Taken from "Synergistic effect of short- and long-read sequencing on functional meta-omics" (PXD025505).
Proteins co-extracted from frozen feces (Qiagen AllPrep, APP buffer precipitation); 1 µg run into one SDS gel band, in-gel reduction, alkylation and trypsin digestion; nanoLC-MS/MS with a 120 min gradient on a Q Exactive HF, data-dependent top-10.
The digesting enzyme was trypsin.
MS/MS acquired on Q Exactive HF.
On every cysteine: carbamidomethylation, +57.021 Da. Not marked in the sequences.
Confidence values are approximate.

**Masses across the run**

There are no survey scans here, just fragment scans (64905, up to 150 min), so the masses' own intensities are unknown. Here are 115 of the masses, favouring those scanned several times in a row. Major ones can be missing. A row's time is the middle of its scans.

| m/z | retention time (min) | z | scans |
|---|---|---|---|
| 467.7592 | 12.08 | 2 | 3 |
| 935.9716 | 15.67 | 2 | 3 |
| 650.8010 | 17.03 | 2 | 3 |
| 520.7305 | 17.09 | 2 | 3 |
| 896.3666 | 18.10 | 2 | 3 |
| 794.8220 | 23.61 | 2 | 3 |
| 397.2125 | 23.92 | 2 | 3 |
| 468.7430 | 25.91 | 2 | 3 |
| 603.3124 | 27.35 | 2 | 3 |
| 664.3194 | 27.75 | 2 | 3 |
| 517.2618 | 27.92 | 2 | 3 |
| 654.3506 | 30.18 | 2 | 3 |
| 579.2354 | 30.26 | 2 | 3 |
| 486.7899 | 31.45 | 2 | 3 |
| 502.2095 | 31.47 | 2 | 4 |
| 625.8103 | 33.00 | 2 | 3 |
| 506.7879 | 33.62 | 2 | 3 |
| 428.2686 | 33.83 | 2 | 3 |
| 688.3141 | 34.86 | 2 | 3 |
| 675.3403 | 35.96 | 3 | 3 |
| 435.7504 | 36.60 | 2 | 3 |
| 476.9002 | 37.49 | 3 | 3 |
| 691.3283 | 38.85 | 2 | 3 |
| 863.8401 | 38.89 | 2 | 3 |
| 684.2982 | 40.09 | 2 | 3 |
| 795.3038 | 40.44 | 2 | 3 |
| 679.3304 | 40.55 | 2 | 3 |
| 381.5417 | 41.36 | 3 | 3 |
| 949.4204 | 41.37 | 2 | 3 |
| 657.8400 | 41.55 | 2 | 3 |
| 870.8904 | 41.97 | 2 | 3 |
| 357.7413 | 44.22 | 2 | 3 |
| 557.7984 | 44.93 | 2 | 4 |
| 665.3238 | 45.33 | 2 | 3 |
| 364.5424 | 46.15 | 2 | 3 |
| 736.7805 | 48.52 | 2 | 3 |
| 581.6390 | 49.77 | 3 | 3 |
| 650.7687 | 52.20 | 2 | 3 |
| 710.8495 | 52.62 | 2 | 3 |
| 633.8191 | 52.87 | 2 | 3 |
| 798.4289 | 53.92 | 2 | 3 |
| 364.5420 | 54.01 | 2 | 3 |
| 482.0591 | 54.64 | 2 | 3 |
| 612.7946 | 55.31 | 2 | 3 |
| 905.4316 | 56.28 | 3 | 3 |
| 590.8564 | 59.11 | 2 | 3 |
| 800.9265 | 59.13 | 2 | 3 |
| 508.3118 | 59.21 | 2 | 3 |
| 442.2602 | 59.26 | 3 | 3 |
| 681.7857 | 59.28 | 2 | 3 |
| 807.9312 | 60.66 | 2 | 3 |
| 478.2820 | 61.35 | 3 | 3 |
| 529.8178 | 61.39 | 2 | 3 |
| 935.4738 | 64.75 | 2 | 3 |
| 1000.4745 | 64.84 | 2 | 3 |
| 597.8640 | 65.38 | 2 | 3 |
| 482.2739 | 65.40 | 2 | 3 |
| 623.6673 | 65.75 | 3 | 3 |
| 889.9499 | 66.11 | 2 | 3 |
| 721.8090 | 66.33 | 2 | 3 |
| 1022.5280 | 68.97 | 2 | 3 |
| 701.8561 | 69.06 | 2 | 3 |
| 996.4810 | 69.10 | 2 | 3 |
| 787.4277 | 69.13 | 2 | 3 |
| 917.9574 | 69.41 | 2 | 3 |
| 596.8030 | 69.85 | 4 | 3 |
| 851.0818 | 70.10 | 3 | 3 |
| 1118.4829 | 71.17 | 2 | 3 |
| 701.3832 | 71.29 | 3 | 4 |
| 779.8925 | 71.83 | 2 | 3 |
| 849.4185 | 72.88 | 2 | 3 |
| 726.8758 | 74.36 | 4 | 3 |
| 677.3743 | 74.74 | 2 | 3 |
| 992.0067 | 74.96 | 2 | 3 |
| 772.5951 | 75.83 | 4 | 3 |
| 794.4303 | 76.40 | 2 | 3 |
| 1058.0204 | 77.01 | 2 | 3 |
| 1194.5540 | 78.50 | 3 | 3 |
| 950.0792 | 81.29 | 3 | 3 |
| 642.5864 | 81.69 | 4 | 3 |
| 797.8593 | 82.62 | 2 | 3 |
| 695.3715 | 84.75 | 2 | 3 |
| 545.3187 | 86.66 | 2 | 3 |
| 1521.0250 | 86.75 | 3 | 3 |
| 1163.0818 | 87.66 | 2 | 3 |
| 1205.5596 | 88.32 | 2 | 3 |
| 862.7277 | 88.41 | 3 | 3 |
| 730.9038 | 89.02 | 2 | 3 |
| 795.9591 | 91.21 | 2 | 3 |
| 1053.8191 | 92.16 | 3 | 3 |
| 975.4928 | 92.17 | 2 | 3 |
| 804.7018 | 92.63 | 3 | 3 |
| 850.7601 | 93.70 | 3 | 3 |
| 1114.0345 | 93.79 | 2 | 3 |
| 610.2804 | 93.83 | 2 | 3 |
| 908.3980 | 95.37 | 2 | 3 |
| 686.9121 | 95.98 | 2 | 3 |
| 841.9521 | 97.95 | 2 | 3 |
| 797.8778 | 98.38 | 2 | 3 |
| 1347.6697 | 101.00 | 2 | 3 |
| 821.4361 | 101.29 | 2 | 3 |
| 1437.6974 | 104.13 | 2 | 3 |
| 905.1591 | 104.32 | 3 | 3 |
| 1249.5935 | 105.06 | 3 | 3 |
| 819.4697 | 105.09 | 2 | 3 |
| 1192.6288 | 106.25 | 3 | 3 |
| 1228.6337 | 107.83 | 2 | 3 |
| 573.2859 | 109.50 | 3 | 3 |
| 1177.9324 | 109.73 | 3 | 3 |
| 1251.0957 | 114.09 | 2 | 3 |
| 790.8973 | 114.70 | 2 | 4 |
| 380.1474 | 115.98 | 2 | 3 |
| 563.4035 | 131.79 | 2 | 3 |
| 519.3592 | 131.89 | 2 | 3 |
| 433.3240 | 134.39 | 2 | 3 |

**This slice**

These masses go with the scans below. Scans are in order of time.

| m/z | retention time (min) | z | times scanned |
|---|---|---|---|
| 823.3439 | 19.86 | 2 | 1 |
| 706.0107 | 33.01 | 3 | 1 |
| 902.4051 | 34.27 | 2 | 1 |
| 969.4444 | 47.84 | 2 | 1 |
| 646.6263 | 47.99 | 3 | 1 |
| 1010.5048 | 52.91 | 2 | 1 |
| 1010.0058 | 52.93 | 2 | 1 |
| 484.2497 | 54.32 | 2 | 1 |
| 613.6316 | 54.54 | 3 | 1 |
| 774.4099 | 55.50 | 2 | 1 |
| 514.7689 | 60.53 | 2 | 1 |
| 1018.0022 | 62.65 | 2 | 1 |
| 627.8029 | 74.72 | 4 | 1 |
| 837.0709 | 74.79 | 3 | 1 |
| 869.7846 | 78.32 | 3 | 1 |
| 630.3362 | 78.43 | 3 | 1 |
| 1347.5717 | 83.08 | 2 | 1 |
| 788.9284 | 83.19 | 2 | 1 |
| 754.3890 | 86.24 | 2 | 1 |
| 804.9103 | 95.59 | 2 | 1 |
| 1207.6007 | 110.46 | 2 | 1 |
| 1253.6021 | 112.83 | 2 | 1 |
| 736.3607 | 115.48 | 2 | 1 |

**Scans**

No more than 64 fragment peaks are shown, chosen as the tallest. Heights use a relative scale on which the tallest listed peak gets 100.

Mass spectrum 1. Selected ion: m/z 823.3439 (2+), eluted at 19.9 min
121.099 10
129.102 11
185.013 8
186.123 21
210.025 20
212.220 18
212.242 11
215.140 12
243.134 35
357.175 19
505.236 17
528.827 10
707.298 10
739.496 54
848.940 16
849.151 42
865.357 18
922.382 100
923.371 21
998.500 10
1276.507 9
ID: unidentified

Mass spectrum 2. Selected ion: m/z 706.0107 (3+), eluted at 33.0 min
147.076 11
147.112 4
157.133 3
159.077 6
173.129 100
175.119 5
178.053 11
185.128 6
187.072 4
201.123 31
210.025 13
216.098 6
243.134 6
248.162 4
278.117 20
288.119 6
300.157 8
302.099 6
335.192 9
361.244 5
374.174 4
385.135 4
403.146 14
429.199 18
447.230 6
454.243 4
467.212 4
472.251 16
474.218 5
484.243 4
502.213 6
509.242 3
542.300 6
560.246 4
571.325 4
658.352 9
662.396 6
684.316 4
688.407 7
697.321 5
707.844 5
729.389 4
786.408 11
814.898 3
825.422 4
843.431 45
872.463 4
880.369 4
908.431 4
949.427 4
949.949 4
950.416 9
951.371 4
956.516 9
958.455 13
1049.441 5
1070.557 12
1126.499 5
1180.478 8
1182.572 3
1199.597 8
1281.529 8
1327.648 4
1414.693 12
ID: TVTGEDVSQENLGGASVHSTK
Confidence in the match: very high, 99%
Fragment assignments: 147.112 y1 | 159.077 internal TG | 173.129 a2 | 187.072 internal GE | 201.123 b2 | 216.098 internal SQ | 248.162 y2 | 288.119 internal TGE | 302.099 internal GED | 335.192 y3 | 403.146 internal TGED | 454.243 y4-18 | 472.251 y4 | 571.325 y5 | 658.352 y6 | 684.316 b7-18 | 707.844 y14(2+) | 729.389 y7 | 786.408 y8 | 814.898 y16(2+) | 825.422 y9-18 | 843.431 y9 | 956.516 y10 | 958.455 y19(2+) | 1070.557 y11 | 1182.572 y12-17 | 1199.597 y12 | 1327.648 y13 | 1414.693 y14

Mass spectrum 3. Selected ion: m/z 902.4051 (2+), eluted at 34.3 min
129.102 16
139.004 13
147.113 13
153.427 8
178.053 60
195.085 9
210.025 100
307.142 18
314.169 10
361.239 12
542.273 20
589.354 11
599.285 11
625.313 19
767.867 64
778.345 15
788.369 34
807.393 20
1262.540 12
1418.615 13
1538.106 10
ID: FTHGVGWCAPQQGACK
Confidence in the match: high, 90%
Fragment assignments: 129.102 y1-18 | 147.113 y1 | 307.142 y2 | 542.273 b5 | 599.285 b6 | 778.345 y14(2+) | 788.369 y7 | 1262.540 y11 | 1418.615 y13

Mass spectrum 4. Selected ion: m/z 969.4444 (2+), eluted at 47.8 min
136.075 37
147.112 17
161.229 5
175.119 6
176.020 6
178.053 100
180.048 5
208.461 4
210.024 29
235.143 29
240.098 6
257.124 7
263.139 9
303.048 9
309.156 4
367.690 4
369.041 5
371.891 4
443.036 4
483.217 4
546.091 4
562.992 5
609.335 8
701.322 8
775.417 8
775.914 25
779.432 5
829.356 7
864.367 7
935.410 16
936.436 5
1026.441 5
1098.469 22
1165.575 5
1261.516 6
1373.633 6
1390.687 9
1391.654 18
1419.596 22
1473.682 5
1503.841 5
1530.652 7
ID: YVQQGTYYAYCHAWK
Confidence in the match: high, 90%
Fragment assignments: 136.075 immonium Y | 147.112 y1 | 235.143 a2 | 263.139 b2 | 701.322 y5 | 829.356 y13-18(2+) | 864.367 y6 | 935.410 y7 | 1098.469 y8 | 1261.516 y9 | 1419.596 y11 | 1530.652 y12-17

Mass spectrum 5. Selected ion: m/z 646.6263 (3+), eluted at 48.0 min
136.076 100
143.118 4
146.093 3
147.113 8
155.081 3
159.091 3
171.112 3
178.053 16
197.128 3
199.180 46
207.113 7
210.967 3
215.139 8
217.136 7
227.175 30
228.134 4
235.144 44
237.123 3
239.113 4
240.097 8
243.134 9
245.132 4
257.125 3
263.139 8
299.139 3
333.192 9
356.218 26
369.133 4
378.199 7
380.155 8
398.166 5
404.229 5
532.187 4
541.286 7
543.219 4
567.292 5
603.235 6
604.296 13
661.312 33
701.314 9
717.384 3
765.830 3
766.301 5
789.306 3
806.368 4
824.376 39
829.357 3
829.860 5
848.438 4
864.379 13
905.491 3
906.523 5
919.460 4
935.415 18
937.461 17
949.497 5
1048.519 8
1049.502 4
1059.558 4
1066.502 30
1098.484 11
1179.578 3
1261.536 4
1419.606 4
The same neutral mass as scan 4, at another charge and at about the same time. Shared peaks include that scan's b2, y1, y5, y6, y7, y8, y9 and y11.
ID: YVQQGTYYAYCHAWK
Confidence in the match: very high, 99%
Fragment assignments: 136.076 immonium Y | 147.113 y1 | 159.091 immonium W | 235.144 a2 | 245.132 b2-18 | 263.139 b2 | 333.192 y2 | 369.133 internal CHA | 404.229 y3 | 541.286 y4 | 701.314 y5 | 765.830 y12-17(2+) | 829.357 y13-18(2+) | 829.860 y13-17(2+) | 864.379 y6 | 935.415 y7 | 1098.484 y8 | 1261.536 y9 | 1419.606 y11
Further peaks fit a co-eluting peptide: IIEIYGPESSGK, charge 2, m/z 646.84; its peaks: 227.175 b2 | 356.218 b3 | 378.199 y4 | 604.296 y6 | 661.312 y7 | 824.376 y8 | 937.461 y9 | 1066.502 y10 | 1179.578 y11

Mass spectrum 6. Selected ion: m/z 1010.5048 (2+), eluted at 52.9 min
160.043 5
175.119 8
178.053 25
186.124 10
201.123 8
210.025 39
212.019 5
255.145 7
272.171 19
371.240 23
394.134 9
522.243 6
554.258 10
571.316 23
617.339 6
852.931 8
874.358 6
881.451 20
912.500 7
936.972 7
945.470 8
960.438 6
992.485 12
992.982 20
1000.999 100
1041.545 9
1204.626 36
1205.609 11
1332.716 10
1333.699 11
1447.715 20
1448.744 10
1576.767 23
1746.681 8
ID: EQGKEDKYEEVLAEVPR via the M+1 peak
Confidence in the match: very high, 99%
Fragment assignments: 175.119 y1 | 186.124 internal GK | 255.145 y2-17 | 272.171 y2 | 371.240 y3 | 554.258 b9(2+) | 571.316 y5 | 852.931 y14(2+) | 881.451 y15(2+) | 912.500 y8 | 936.972 y16-17(2+) | 945.470 y16(2+) | 960.438 b8-18 | 1000.999 parent-18(2+) | 1041.545 y9 | 1204.626 y10 | 1332.716 y11 | 1447.715 y12 | 1576.767 y13

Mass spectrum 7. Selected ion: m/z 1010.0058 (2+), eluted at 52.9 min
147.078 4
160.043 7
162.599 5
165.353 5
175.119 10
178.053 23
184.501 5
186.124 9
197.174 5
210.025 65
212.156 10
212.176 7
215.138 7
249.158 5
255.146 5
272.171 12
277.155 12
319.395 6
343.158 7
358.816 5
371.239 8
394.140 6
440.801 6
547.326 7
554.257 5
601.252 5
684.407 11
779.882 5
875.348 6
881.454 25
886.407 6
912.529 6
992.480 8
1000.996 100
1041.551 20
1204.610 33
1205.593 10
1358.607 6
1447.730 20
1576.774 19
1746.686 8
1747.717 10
ID: EQGKEDKYEEVLAEVPR
Confidence in the match: very high, 99%
Fragment assignments: 175.119 y1 | 186.124 internal GK | 255.146 y2-17 | 272.171 y2 | 371.239 y3 | 554.257 b9(2+) | 684.407 y6 | 779.882 y13-18(2+) | 881.454 y15(2+) | 912.529 y8 | 1000.996 parent-18(2+) | 1041.551 y9 | 1204.610 y10 | 1447.730 y12 | 1576.774 y13

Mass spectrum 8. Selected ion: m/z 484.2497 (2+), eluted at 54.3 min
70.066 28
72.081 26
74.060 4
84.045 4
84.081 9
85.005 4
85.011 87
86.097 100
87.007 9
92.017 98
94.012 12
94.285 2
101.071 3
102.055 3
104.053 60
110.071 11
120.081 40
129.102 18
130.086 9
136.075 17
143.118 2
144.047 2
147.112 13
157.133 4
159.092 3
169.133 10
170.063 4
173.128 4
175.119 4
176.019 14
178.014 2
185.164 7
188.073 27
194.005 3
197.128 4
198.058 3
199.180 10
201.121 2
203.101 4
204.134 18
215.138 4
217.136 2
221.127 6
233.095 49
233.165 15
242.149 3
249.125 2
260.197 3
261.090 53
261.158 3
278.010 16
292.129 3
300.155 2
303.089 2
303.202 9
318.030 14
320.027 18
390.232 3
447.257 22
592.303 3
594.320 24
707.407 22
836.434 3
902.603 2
ID: MELFGSVGK
Confidence in the match: very high, 99%
Fragment assignments: 72.081 immonium V | 84.045 immonium E-18 | 84.081 immonium K-17 | 86.097 immonium L/I | 102.055 immonium E | 104.053 immonium M | 120.081 immonium F | 129.102 y1-18 | 130.086 y1-17 | 147.112 y1 | 204.134 y2 | 233.095 a2 | 233.165 internal LF-28 | 261.090 b2 | 261.158 internal LF | 292.129 internal FGS | 303.202 y3 | 390.232 y4 | 447.257 y5 | 594.320 y6 | 707.407 y7

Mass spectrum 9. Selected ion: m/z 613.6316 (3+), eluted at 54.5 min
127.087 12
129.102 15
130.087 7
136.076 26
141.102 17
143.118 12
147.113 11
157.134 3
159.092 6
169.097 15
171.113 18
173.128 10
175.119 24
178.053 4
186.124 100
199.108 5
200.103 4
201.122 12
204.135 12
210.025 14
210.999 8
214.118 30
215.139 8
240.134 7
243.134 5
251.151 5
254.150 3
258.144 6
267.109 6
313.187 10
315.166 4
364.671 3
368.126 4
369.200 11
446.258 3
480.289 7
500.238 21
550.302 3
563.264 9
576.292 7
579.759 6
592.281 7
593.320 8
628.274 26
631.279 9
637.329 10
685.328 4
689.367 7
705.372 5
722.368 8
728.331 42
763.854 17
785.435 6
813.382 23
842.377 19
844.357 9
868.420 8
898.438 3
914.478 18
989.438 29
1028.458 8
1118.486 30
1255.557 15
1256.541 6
ID: NVVASLHEFNPMMGHR
Confidence in the match: very high, 99%
Fragment assignments: 143.118 internal VA-28 | 171.113 internal VA | 173.128 internal SL-28 | 175.119 y1 | 186.124 a2 | 201.122 internal SL | 214.118 b2 | 240.134 internal VAS-18 | 251.151 internal LH | 258.144 internal VAS | 267.109 internal HE | 313.187 b3 | 364.671 y6(2+) | 369.200 y3 | 500.238 y4 | 628.274 y10(2+) | 631.279 y5 | 728.331 y6 | 763.854 y13(2+) | 813.382 y14(2+) | 842.377 y7 | 989.438 y8 | 1118.486 y9 | 1255.557 y10

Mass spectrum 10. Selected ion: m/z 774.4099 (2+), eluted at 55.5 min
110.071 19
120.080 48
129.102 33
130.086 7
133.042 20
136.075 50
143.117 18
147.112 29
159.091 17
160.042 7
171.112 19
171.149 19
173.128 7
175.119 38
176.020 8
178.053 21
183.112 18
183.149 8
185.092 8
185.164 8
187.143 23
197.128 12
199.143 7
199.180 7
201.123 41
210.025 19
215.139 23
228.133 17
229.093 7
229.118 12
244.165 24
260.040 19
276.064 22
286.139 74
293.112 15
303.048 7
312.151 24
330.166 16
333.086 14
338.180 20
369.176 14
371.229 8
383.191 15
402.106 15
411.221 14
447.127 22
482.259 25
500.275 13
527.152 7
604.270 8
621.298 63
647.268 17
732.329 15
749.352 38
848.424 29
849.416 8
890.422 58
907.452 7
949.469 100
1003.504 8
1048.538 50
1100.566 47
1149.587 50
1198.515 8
ID: VADLTVTVQPGEYR
Confidence in the match: very high, 99%
Fragment assignments: 136.075 immonium Y | 143.117 a2 | 171.112 b2 | 173.128 internal TV-28 | 175.119 y1 | 183.112 internal TV-18 | 187.143 internal LT-28 | 197.128 internal LT-18 | 201.123 internal TV | 215.139 internal LT | 228.133 internal VQ | 229.118 internal DL | 286.139 b3 | 293.112 internal EY | 330.166 internal DLT | 338.180 y2 | 482.259 b5-18 | 500.275 b5 | 604.270 y5-17 | 621.298 y5 | 732.329 y6-17 | 749.352 y6 | 848.424 y7 | 949.469 y8 | 1048.538 y9 | 1149.587 y10
Further peaks fit a co-eluting peptide: CDGNPLPSFEGEPK, charge 2, m/z 773.85; its peaks: 147.112 y1 | 244.165 y2 | 276.064 b2 | 333.086 b3 | 447.127 b4 | 890.422 y8 | 1003.504 y9

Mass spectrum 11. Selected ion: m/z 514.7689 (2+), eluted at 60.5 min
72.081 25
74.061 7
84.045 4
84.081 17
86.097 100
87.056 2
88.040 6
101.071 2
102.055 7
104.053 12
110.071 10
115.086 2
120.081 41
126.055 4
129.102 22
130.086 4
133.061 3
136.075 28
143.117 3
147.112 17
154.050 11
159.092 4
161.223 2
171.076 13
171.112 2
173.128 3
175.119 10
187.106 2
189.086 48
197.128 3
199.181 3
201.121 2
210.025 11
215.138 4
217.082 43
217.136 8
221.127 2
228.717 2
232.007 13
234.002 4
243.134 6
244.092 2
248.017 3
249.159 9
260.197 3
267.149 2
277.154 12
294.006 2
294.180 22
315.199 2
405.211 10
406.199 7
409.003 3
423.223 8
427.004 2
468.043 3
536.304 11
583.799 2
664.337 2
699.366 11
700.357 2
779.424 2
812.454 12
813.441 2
ID: SELYLEFK
Confidence in the match: very high, 99%
Fragment assignments: 84.045 immonium E-18 | 84.081 immonium K-17 | 86.097 immonium L/I | 102.055 immonium E | 120.081 immonium F | 129.102 y1-18 | 130.086 y1-17 | 136.075 immonium Y | 147.112 y1 | 189.086 a2 | 215.138 internal EL-28 | 217.082 b2 | 243.134 internal EL | 277.154 y2-17 | 294.180 y2 | 405.211 y3-18 | 406.199 y3-17 | 423.223 y3 | 536.304 y4 | 699.366 y5 | 812.454 y6

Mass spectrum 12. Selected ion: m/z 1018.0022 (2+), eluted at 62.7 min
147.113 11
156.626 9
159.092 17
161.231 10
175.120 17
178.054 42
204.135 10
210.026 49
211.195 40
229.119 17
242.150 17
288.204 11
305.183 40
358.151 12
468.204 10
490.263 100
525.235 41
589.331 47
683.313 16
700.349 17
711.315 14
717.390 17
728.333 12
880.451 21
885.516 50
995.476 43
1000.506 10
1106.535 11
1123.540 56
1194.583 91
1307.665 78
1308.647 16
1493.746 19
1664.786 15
ID: AAVENGWLAQDYQVGQTGK
Confidence in the match: very high, 99%
Fragment assignments: 147.113 y1 | 159.092 immonium W | 204.135 y2 | 229.119 internal VE | 242.150 b3 | 305.183 y3 | 358.151 internal NGW | 468.204 b5-17 | 490.263 y5 | 525.235 b6-17 | 589.331 y6 | 711.315 b7-17 | 717.390 y7 | 728.333 b7 | 880.451 y8 | 995.476 y9 | 1123.540 y10 | 1194.583 y11 | 1307.665 y12 | 1493.746 y13 | 1664.786 y15

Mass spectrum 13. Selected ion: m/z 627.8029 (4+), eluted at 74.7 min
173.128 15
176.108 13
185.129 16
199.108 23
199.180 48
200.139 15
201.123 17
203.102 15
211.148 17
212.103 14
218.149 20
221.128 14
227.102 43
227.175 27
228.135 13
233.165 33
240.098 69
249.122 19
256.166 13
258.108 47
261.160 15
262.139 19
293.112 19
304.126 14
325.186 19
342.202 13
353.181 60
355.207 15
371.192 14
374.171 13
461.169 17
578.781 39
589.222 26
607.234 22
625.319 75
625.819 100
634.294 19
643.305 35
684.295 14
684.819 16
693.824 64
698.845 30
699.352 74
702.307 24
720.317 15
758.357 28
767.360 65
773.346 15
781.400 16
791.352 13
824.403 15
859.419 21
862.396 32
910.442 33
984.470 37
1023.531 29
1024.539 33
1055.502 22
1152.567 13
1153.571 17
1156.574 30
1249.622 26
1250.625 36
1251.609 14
ID: EGYEQIAAIFTETADQEKEHAK
Confidence in the match: very high, 99%
Fragment assignments: 200.139 y2-18 | 201.123 y2-17 | 218.149 y2 | 256.166 internal IAA | 355.207 y3 | 371.192 y6(2+) | 461.169 b4-18 | 578.781 y10(2+) | 589.222 b5-18 | 607.234 b5 | 634.294 y11-18(2+) | 643.305 y11(2+) | 684.819 y12-18(2+) | 693.824 y12(2+) | 702.307 b6-18 | 720.317 b6 | 758.357 y13-18(2+) | 767.360 y13(2+) | 773.346 b7-18 | 791.352 b7 | 859.419 y15(2+) | 862.396 b8 | 984.470 y8 | 1055.502 y9 | 1152.567 y20-18(2+)

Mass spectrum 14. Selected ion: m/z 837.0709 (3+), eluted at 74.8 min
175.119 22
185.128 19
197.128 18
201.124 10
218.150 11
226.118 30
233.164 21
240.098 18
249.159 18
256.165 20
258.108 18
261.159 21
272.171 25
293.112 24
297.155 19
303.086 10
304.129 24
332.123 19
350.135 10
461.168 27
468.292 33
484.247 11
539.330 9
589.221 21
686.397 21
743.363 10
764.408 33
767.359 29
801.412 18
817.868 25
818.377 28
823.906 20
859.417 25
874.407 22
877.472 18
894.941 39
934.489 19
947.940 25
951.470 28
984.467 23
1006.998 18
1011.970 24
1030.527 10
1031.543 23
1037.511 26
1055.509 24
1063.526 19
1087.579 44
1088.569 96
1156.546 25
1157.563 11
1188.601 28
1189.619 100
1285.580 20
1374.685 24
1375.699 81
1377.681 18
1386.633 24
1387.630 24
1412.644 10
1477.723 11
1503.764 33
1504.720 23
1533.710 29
ID: EGYEQIAAIFTETADQEKEHAK via the M+1 peak
Confidence in the match: very high, 99%
Fragment assignments: 201.124 y2-17 | 218.150 y2 | 256.165 internal IAA | 332.123 b3-18 | 350.135 b3 | 461.168 b4-18 | 484.247 y4 | 589.221 b5-18 | 767.359 y13(2+) | 823.906 y14(2+) | 859.417 y15(2+) | 894.941 y16(2+) | 951.470 y17(2+) | 984.467 y8 | 1006.998 y18-17(2+) | 1037.511 y9-18 | 1055.509 y9 | 1156.546 y10 | 1285.580 y11 | 1386.633 y12 | 1387.630 y12 13C | 1533.710 y13

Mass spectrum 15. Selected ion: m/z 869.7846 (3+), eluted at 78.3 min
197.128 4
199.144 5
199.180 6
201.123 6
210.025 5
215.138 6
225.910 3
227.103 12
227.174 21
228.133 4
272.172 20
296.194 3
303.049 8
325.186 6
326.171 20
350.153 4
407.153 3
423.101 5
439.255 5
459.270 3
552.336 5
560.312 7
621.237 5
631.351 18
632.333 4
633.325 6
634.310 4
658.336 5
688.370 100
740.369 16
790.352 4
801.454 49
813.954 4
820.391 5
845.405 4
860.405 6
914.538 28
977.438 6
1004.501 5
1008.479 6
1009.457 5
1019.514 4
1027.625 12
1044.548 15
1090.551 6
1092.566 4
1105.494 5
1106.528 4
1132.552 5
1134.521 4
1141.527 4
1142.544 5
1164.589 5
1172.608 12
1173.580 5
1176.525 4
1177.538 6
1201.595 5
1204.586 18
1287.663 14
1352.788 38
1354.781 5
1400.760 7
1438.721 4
ID: VVCDM(ox)VNEYKPEVLLIGATNIGR via the M+1 peak
Confidence in the match: high, 90%
Fragment assignments: 199.144 b2 | 199.180 internal LL-28 | 227.103 internal PE | 227.174 internal LL | 228.133 internal NI | 326.171 internal PEV | 407.153 internal NEY | 423.101 internal CDM(ox) | 439.255 internal PEVL | 459.270 y4 | 552.336 internal PEVLL | 560.312 y5 | 621.237 b5 | 631.351 y6 | 688.370 y7 | 790.352 b13(2+) | 801.454 y8 | 813.954 y15-17(2+) | 914.538 y9 | 1027.625 y10 | 1204.586 y21(2+) | 1352.788 y13

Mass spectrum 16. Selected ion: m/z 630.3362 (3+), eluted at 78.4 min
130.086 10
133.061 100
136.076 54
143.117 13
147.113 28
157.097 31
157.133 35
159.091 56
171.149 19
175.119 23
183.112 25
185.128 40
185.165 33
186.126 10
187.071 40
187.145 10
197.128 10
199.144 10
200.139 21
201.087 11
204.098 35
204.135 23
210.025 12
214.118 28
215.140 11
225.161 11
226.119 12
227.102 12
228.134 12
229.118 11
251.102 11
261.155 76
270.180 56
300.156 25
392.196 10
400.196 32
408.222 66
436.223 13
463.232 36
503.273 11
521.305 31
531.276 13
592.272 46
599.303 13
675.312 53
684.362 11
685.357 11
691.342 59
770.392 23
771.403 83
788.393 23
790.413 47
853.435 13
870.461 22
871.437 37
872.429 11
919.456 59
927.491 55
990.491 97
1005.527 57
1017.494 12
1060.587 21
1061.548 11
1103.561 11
ID: KAEGTGMLTAGVSYIFGGK via the M+2 peak
Confidence in the match: high, 90%
Fragment assignments: 130.086 y1-17 | 136.076 immonium Y | 147.113 y1 | 183.112 b2-17 | 200.139 b2 | 204.135 y2 | 228.134 internal AGV | 261.155 y3 | 408.222 y4 | 436.223 b9-18(2+) | 521.305 y5 | 675.312 b7 | 684.362 y6 | 770.392 b8-18 | 771.403 y7 | 788.393 b8 | 853.435 y8-17 | 870.461 y8 | 871.437 b9-18 | 872.429 b9-17 | 927.491 y9 | 1017.494 b11

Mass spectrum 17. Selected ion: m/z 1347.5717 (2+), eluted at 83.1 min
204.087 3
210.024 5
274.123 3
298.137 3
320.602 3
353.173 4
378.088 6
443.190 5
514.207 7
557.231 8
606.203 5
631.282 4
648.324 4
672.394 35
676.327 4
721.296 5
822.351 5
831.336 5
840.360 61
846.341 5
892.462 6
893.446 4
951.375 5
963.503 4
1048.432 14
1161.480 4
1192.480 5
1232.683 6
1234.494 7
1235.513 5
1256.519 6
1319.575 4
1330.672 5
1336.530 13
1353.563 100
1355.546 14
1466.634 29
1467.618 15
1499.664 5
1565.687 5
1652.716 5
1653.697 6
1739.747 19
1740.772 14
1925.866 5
ID: DLCGCYSVSSVLPGCAQPWNHGET
Confidence in the match: high, 90%
Fragment assignments: 274.123 internal LC | 378.088 internal CGC | 443.190 y4 | 514.207 internal PGCAQ | 557.231 y5 | 606.203 b5 | 822.351 y7-18 | 840.360 y7 | 1256.519 y11 | 1336.530 y12-17 | 1353.563 y12 | 1466.634 y13 | 1565.687 y14 | 1652.716 y15 | 1739.747 y16 | 1925.866 y18

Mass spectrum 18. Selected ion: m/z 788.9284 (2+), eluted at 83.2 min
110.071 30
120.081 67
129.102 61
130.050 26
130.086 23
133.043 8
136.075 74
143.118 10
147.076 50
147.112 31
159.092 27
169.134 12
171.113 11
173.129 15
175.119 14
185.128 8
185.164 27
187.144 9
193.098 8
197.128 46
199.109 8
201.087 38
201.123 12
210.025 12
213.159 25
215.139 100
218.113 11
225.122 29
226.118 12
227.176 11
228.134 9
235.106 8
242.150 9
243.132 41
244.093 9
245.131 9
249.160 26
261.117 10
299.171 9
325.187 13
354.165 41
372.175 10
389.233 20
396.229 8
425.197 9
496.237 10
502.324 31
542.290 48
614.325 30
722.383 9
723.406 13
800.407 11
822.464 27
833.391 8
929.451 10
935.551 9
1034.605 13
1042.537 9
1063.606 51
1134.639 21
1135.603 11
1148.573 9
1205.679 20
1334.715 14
ID: EIEAAGYELVLLEK
Confidence in the match: very high, 99%
Fragment assignments: 129.102 y1-18 | 130.086 y1-17 | 136.075 immonium Y | 147.112 y1 | 215.139 a2 | 225.122 b2-18 | 243.132 b2 | 354.165 b3-18 | 372.175 b3 | 389.233 y3 | 425.197 b4-18 | 496.237 b5-18 | 502.324 y4 | 1063.606 y9 | 1134.639 y10 | 1205.679 y11 | 1334.715 y12

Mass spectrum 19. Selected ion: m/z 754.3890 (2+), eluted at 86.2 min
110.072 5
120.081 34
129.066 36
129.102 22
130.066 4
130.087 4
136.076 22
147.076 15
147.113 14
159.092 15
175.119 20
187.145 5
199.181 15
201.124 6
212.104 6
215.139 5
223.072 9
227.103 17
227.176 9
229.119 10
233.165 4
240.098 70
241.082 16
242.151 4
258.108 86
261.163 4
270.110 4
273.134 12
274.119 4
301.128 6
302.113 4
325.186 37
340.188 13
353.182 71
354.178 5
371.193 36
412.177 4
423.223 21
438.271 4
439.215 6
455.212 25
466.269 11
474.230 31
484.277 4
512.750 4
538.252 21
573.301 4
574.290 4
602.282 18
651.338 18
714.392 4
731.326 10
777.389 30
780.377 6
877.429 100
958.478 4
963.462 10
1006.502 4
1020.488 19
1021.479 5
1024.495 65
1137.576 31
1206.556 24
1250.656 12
ID: EQIIFPEIDFEK
Confidence in the match: very high, 99%
Fragment assignments: 120.081 immonium F | 129.102 y1-18 | 130.087 y1-17 | 147.113 y1 | 199.181 internal II-28 | 201.124 internal ID-28 | 227.103 internal PE | 227.176 internal II | 229.119 internal ID | 240.098 b2-18 | 241.082 b2-17 | 242.151 internal QI | 258.108 b2 | 340.188 internal PEI | 353.182 b3-18 | 371.193 b3 | 423.223 y3 | 439.215 y7(2+) | 455.212 internal PEID | 466.269 b4-18 | 484.277 b4 | 512.750 y8(2+) | 538.252 y4 | 602.282 internal PEIDF | 651.338 y5 | 731.326 internal PEIDFE | 780.377 y6 | 877.429 y7 | 1024.495 y8 | 1137.576 y9 | 1250.656 y10

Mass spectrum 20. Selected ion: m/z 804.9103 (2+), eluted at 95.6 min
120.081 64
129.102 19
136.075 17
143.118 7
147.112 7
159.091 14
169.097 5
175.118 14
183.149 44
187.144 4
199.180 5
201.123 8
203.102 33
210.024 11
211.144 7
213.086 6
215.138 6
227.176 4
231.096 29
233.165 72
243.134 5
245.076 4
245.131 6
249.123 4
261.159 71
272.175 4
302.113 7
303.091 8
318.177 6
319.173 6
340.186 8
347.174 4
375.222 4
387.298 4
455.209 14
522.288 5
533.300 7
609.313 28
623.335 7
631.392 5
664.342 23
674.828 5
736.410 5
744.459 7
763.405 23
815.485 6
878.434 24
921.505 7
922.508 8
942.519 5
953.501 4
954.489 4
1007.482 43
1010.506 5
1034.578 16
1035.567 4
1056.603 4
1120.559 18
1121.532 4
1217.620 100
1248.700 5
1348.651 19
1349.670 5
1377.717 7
ID: FLMPIEDVMTISGR
Confidence in the match: very high, 99%
Fragment assignments: 120.081 immonium F | 175.118 y1 | 183.149 internal PI-28 | 187.144 internal TI-28 | 201.123 internal IS | 211.144 internal PI | 215.138 internal TI | 233.165 a2 | 243.134 internal IE | 245.076 internal ED | 245.131 internal LM | 261.159 b2 | 319.173 y3 | 340.186 internal PIE | 455.209 internal PIED | 533.300 y5 | 609.313 y11(2+) | 664.342 y6 | 674.828 y12(2+) | 763.405 y7 | 878.434 y8 | 1007.482 y9 | 1120.559 y10 | 1217.620 y11 | 1348.651 y12

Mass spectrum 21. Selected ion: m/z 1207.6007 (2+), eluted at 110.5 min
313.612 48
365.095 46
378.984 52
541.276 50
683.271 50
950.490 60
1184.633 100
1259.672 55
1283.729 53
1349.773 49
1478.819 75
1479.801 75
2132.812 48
ID: TMTGSDQDVEGLIVELLANHTIG via the M+1 peak
Confidence in the match: low, 60%
Fragment assignments: 541.276 y5 | 950.490 y9-17 | 1349.773 y13 | 1478.819 y14

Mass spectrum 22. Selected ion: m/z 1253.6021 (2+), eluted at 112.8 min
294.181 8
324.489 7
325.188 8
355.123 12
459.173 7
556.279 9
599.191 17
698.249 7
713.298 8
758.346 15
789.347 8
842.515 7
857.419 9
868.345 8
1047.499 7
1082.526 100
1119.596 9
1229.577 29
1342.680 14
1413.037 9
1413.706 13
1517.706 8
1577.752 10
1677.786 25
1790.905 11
ID: EQDEDVLTYALFPQVAMDFFK
Confidence in the match: high, 90%
Fragment assignments: 294.181 y2 | 325.188 internal PQV | 355.123 b3-18 | 459.173 internal DEDV | 556.279 y4 | 599.191 b5-18 | 698.249 b6-18 | 758.346 y6 | 857.419 y7 | 1082.526 y9 | 1229.577 y10 | 1342.680 y11 | 1413.706 y12 | 1790.905 y15

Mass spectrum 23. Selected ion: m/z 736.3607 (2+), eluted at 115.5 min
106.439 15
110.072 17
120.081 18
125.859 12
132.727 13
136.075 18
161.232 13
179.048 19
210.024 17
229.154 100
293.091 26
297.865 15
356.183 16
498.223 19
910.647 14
ID: DPDGIILEMMQPL
Confidence in the match: low, 60%
Fragment assignments: 229.154 y2 | 498.223 b5

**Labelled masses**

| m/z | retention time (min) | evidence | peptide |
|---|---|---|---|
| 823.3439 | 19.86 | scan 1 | not assigned |
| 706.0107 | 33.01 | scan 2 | TVTGEDVSQENLGGASVHSTK |
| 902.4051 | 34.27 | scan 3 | FTHGVGWCAPQQGACK |
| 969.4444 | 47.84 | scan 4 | YVQQGTYYAYCHAWK |
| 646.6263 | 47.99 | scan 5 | YVQQGTYYAYCHAWK |
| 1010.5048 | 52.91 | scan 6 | EQGKEDKYEEVLAEVPR via the M+1 peak |
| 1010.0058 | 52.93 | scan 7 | EQGKEDKYEEVLAEVPR |
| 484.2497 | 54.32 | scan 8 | MELFGSVGK |
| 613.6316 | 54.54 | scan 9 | NVVASLHEFNPMMGHR |
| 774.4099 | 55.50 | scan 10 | VADLTVTVQPGEYR |
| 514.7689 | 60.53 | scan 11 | SELYLEFK |
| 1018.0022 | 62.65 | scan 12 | AAVENGWLAQDYQVGQTGK |
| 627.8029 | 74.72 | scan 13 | EGYEQIAAIFTETADQEKEHAK |
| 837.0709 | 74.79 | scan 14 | EGYEQIAAIFTETADQEKEHAK via the M+1 peak |
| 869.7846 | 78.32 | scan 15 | VVCDM(ox)VNEYKPEVLLIGATNIGR via the M+1 peak |
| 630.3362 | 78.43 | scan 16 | KAEGTGMLTAGVSYIFGGK via the M+2 peak |
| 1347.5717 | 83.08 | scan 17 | DLCGCYSVSSVLPGCAQPWNHGET |
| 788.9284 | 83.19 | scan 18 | EIEAAGYELVLLEK |
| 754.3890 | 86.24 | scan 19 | EQIIFPEIDFEK |
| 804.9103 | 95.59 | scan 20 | FLMPIEDVMTISGR |
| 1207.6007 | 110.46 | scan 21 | TMTGSDQDVEGLIVELLANHTIG via the M+1 peak (uncertain) |
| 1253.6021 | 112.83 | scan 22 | EQDEDVLTYALFPQVAMDFFK |
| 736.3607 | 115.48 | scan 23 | DPDGIILEMMQPL (uncertain) |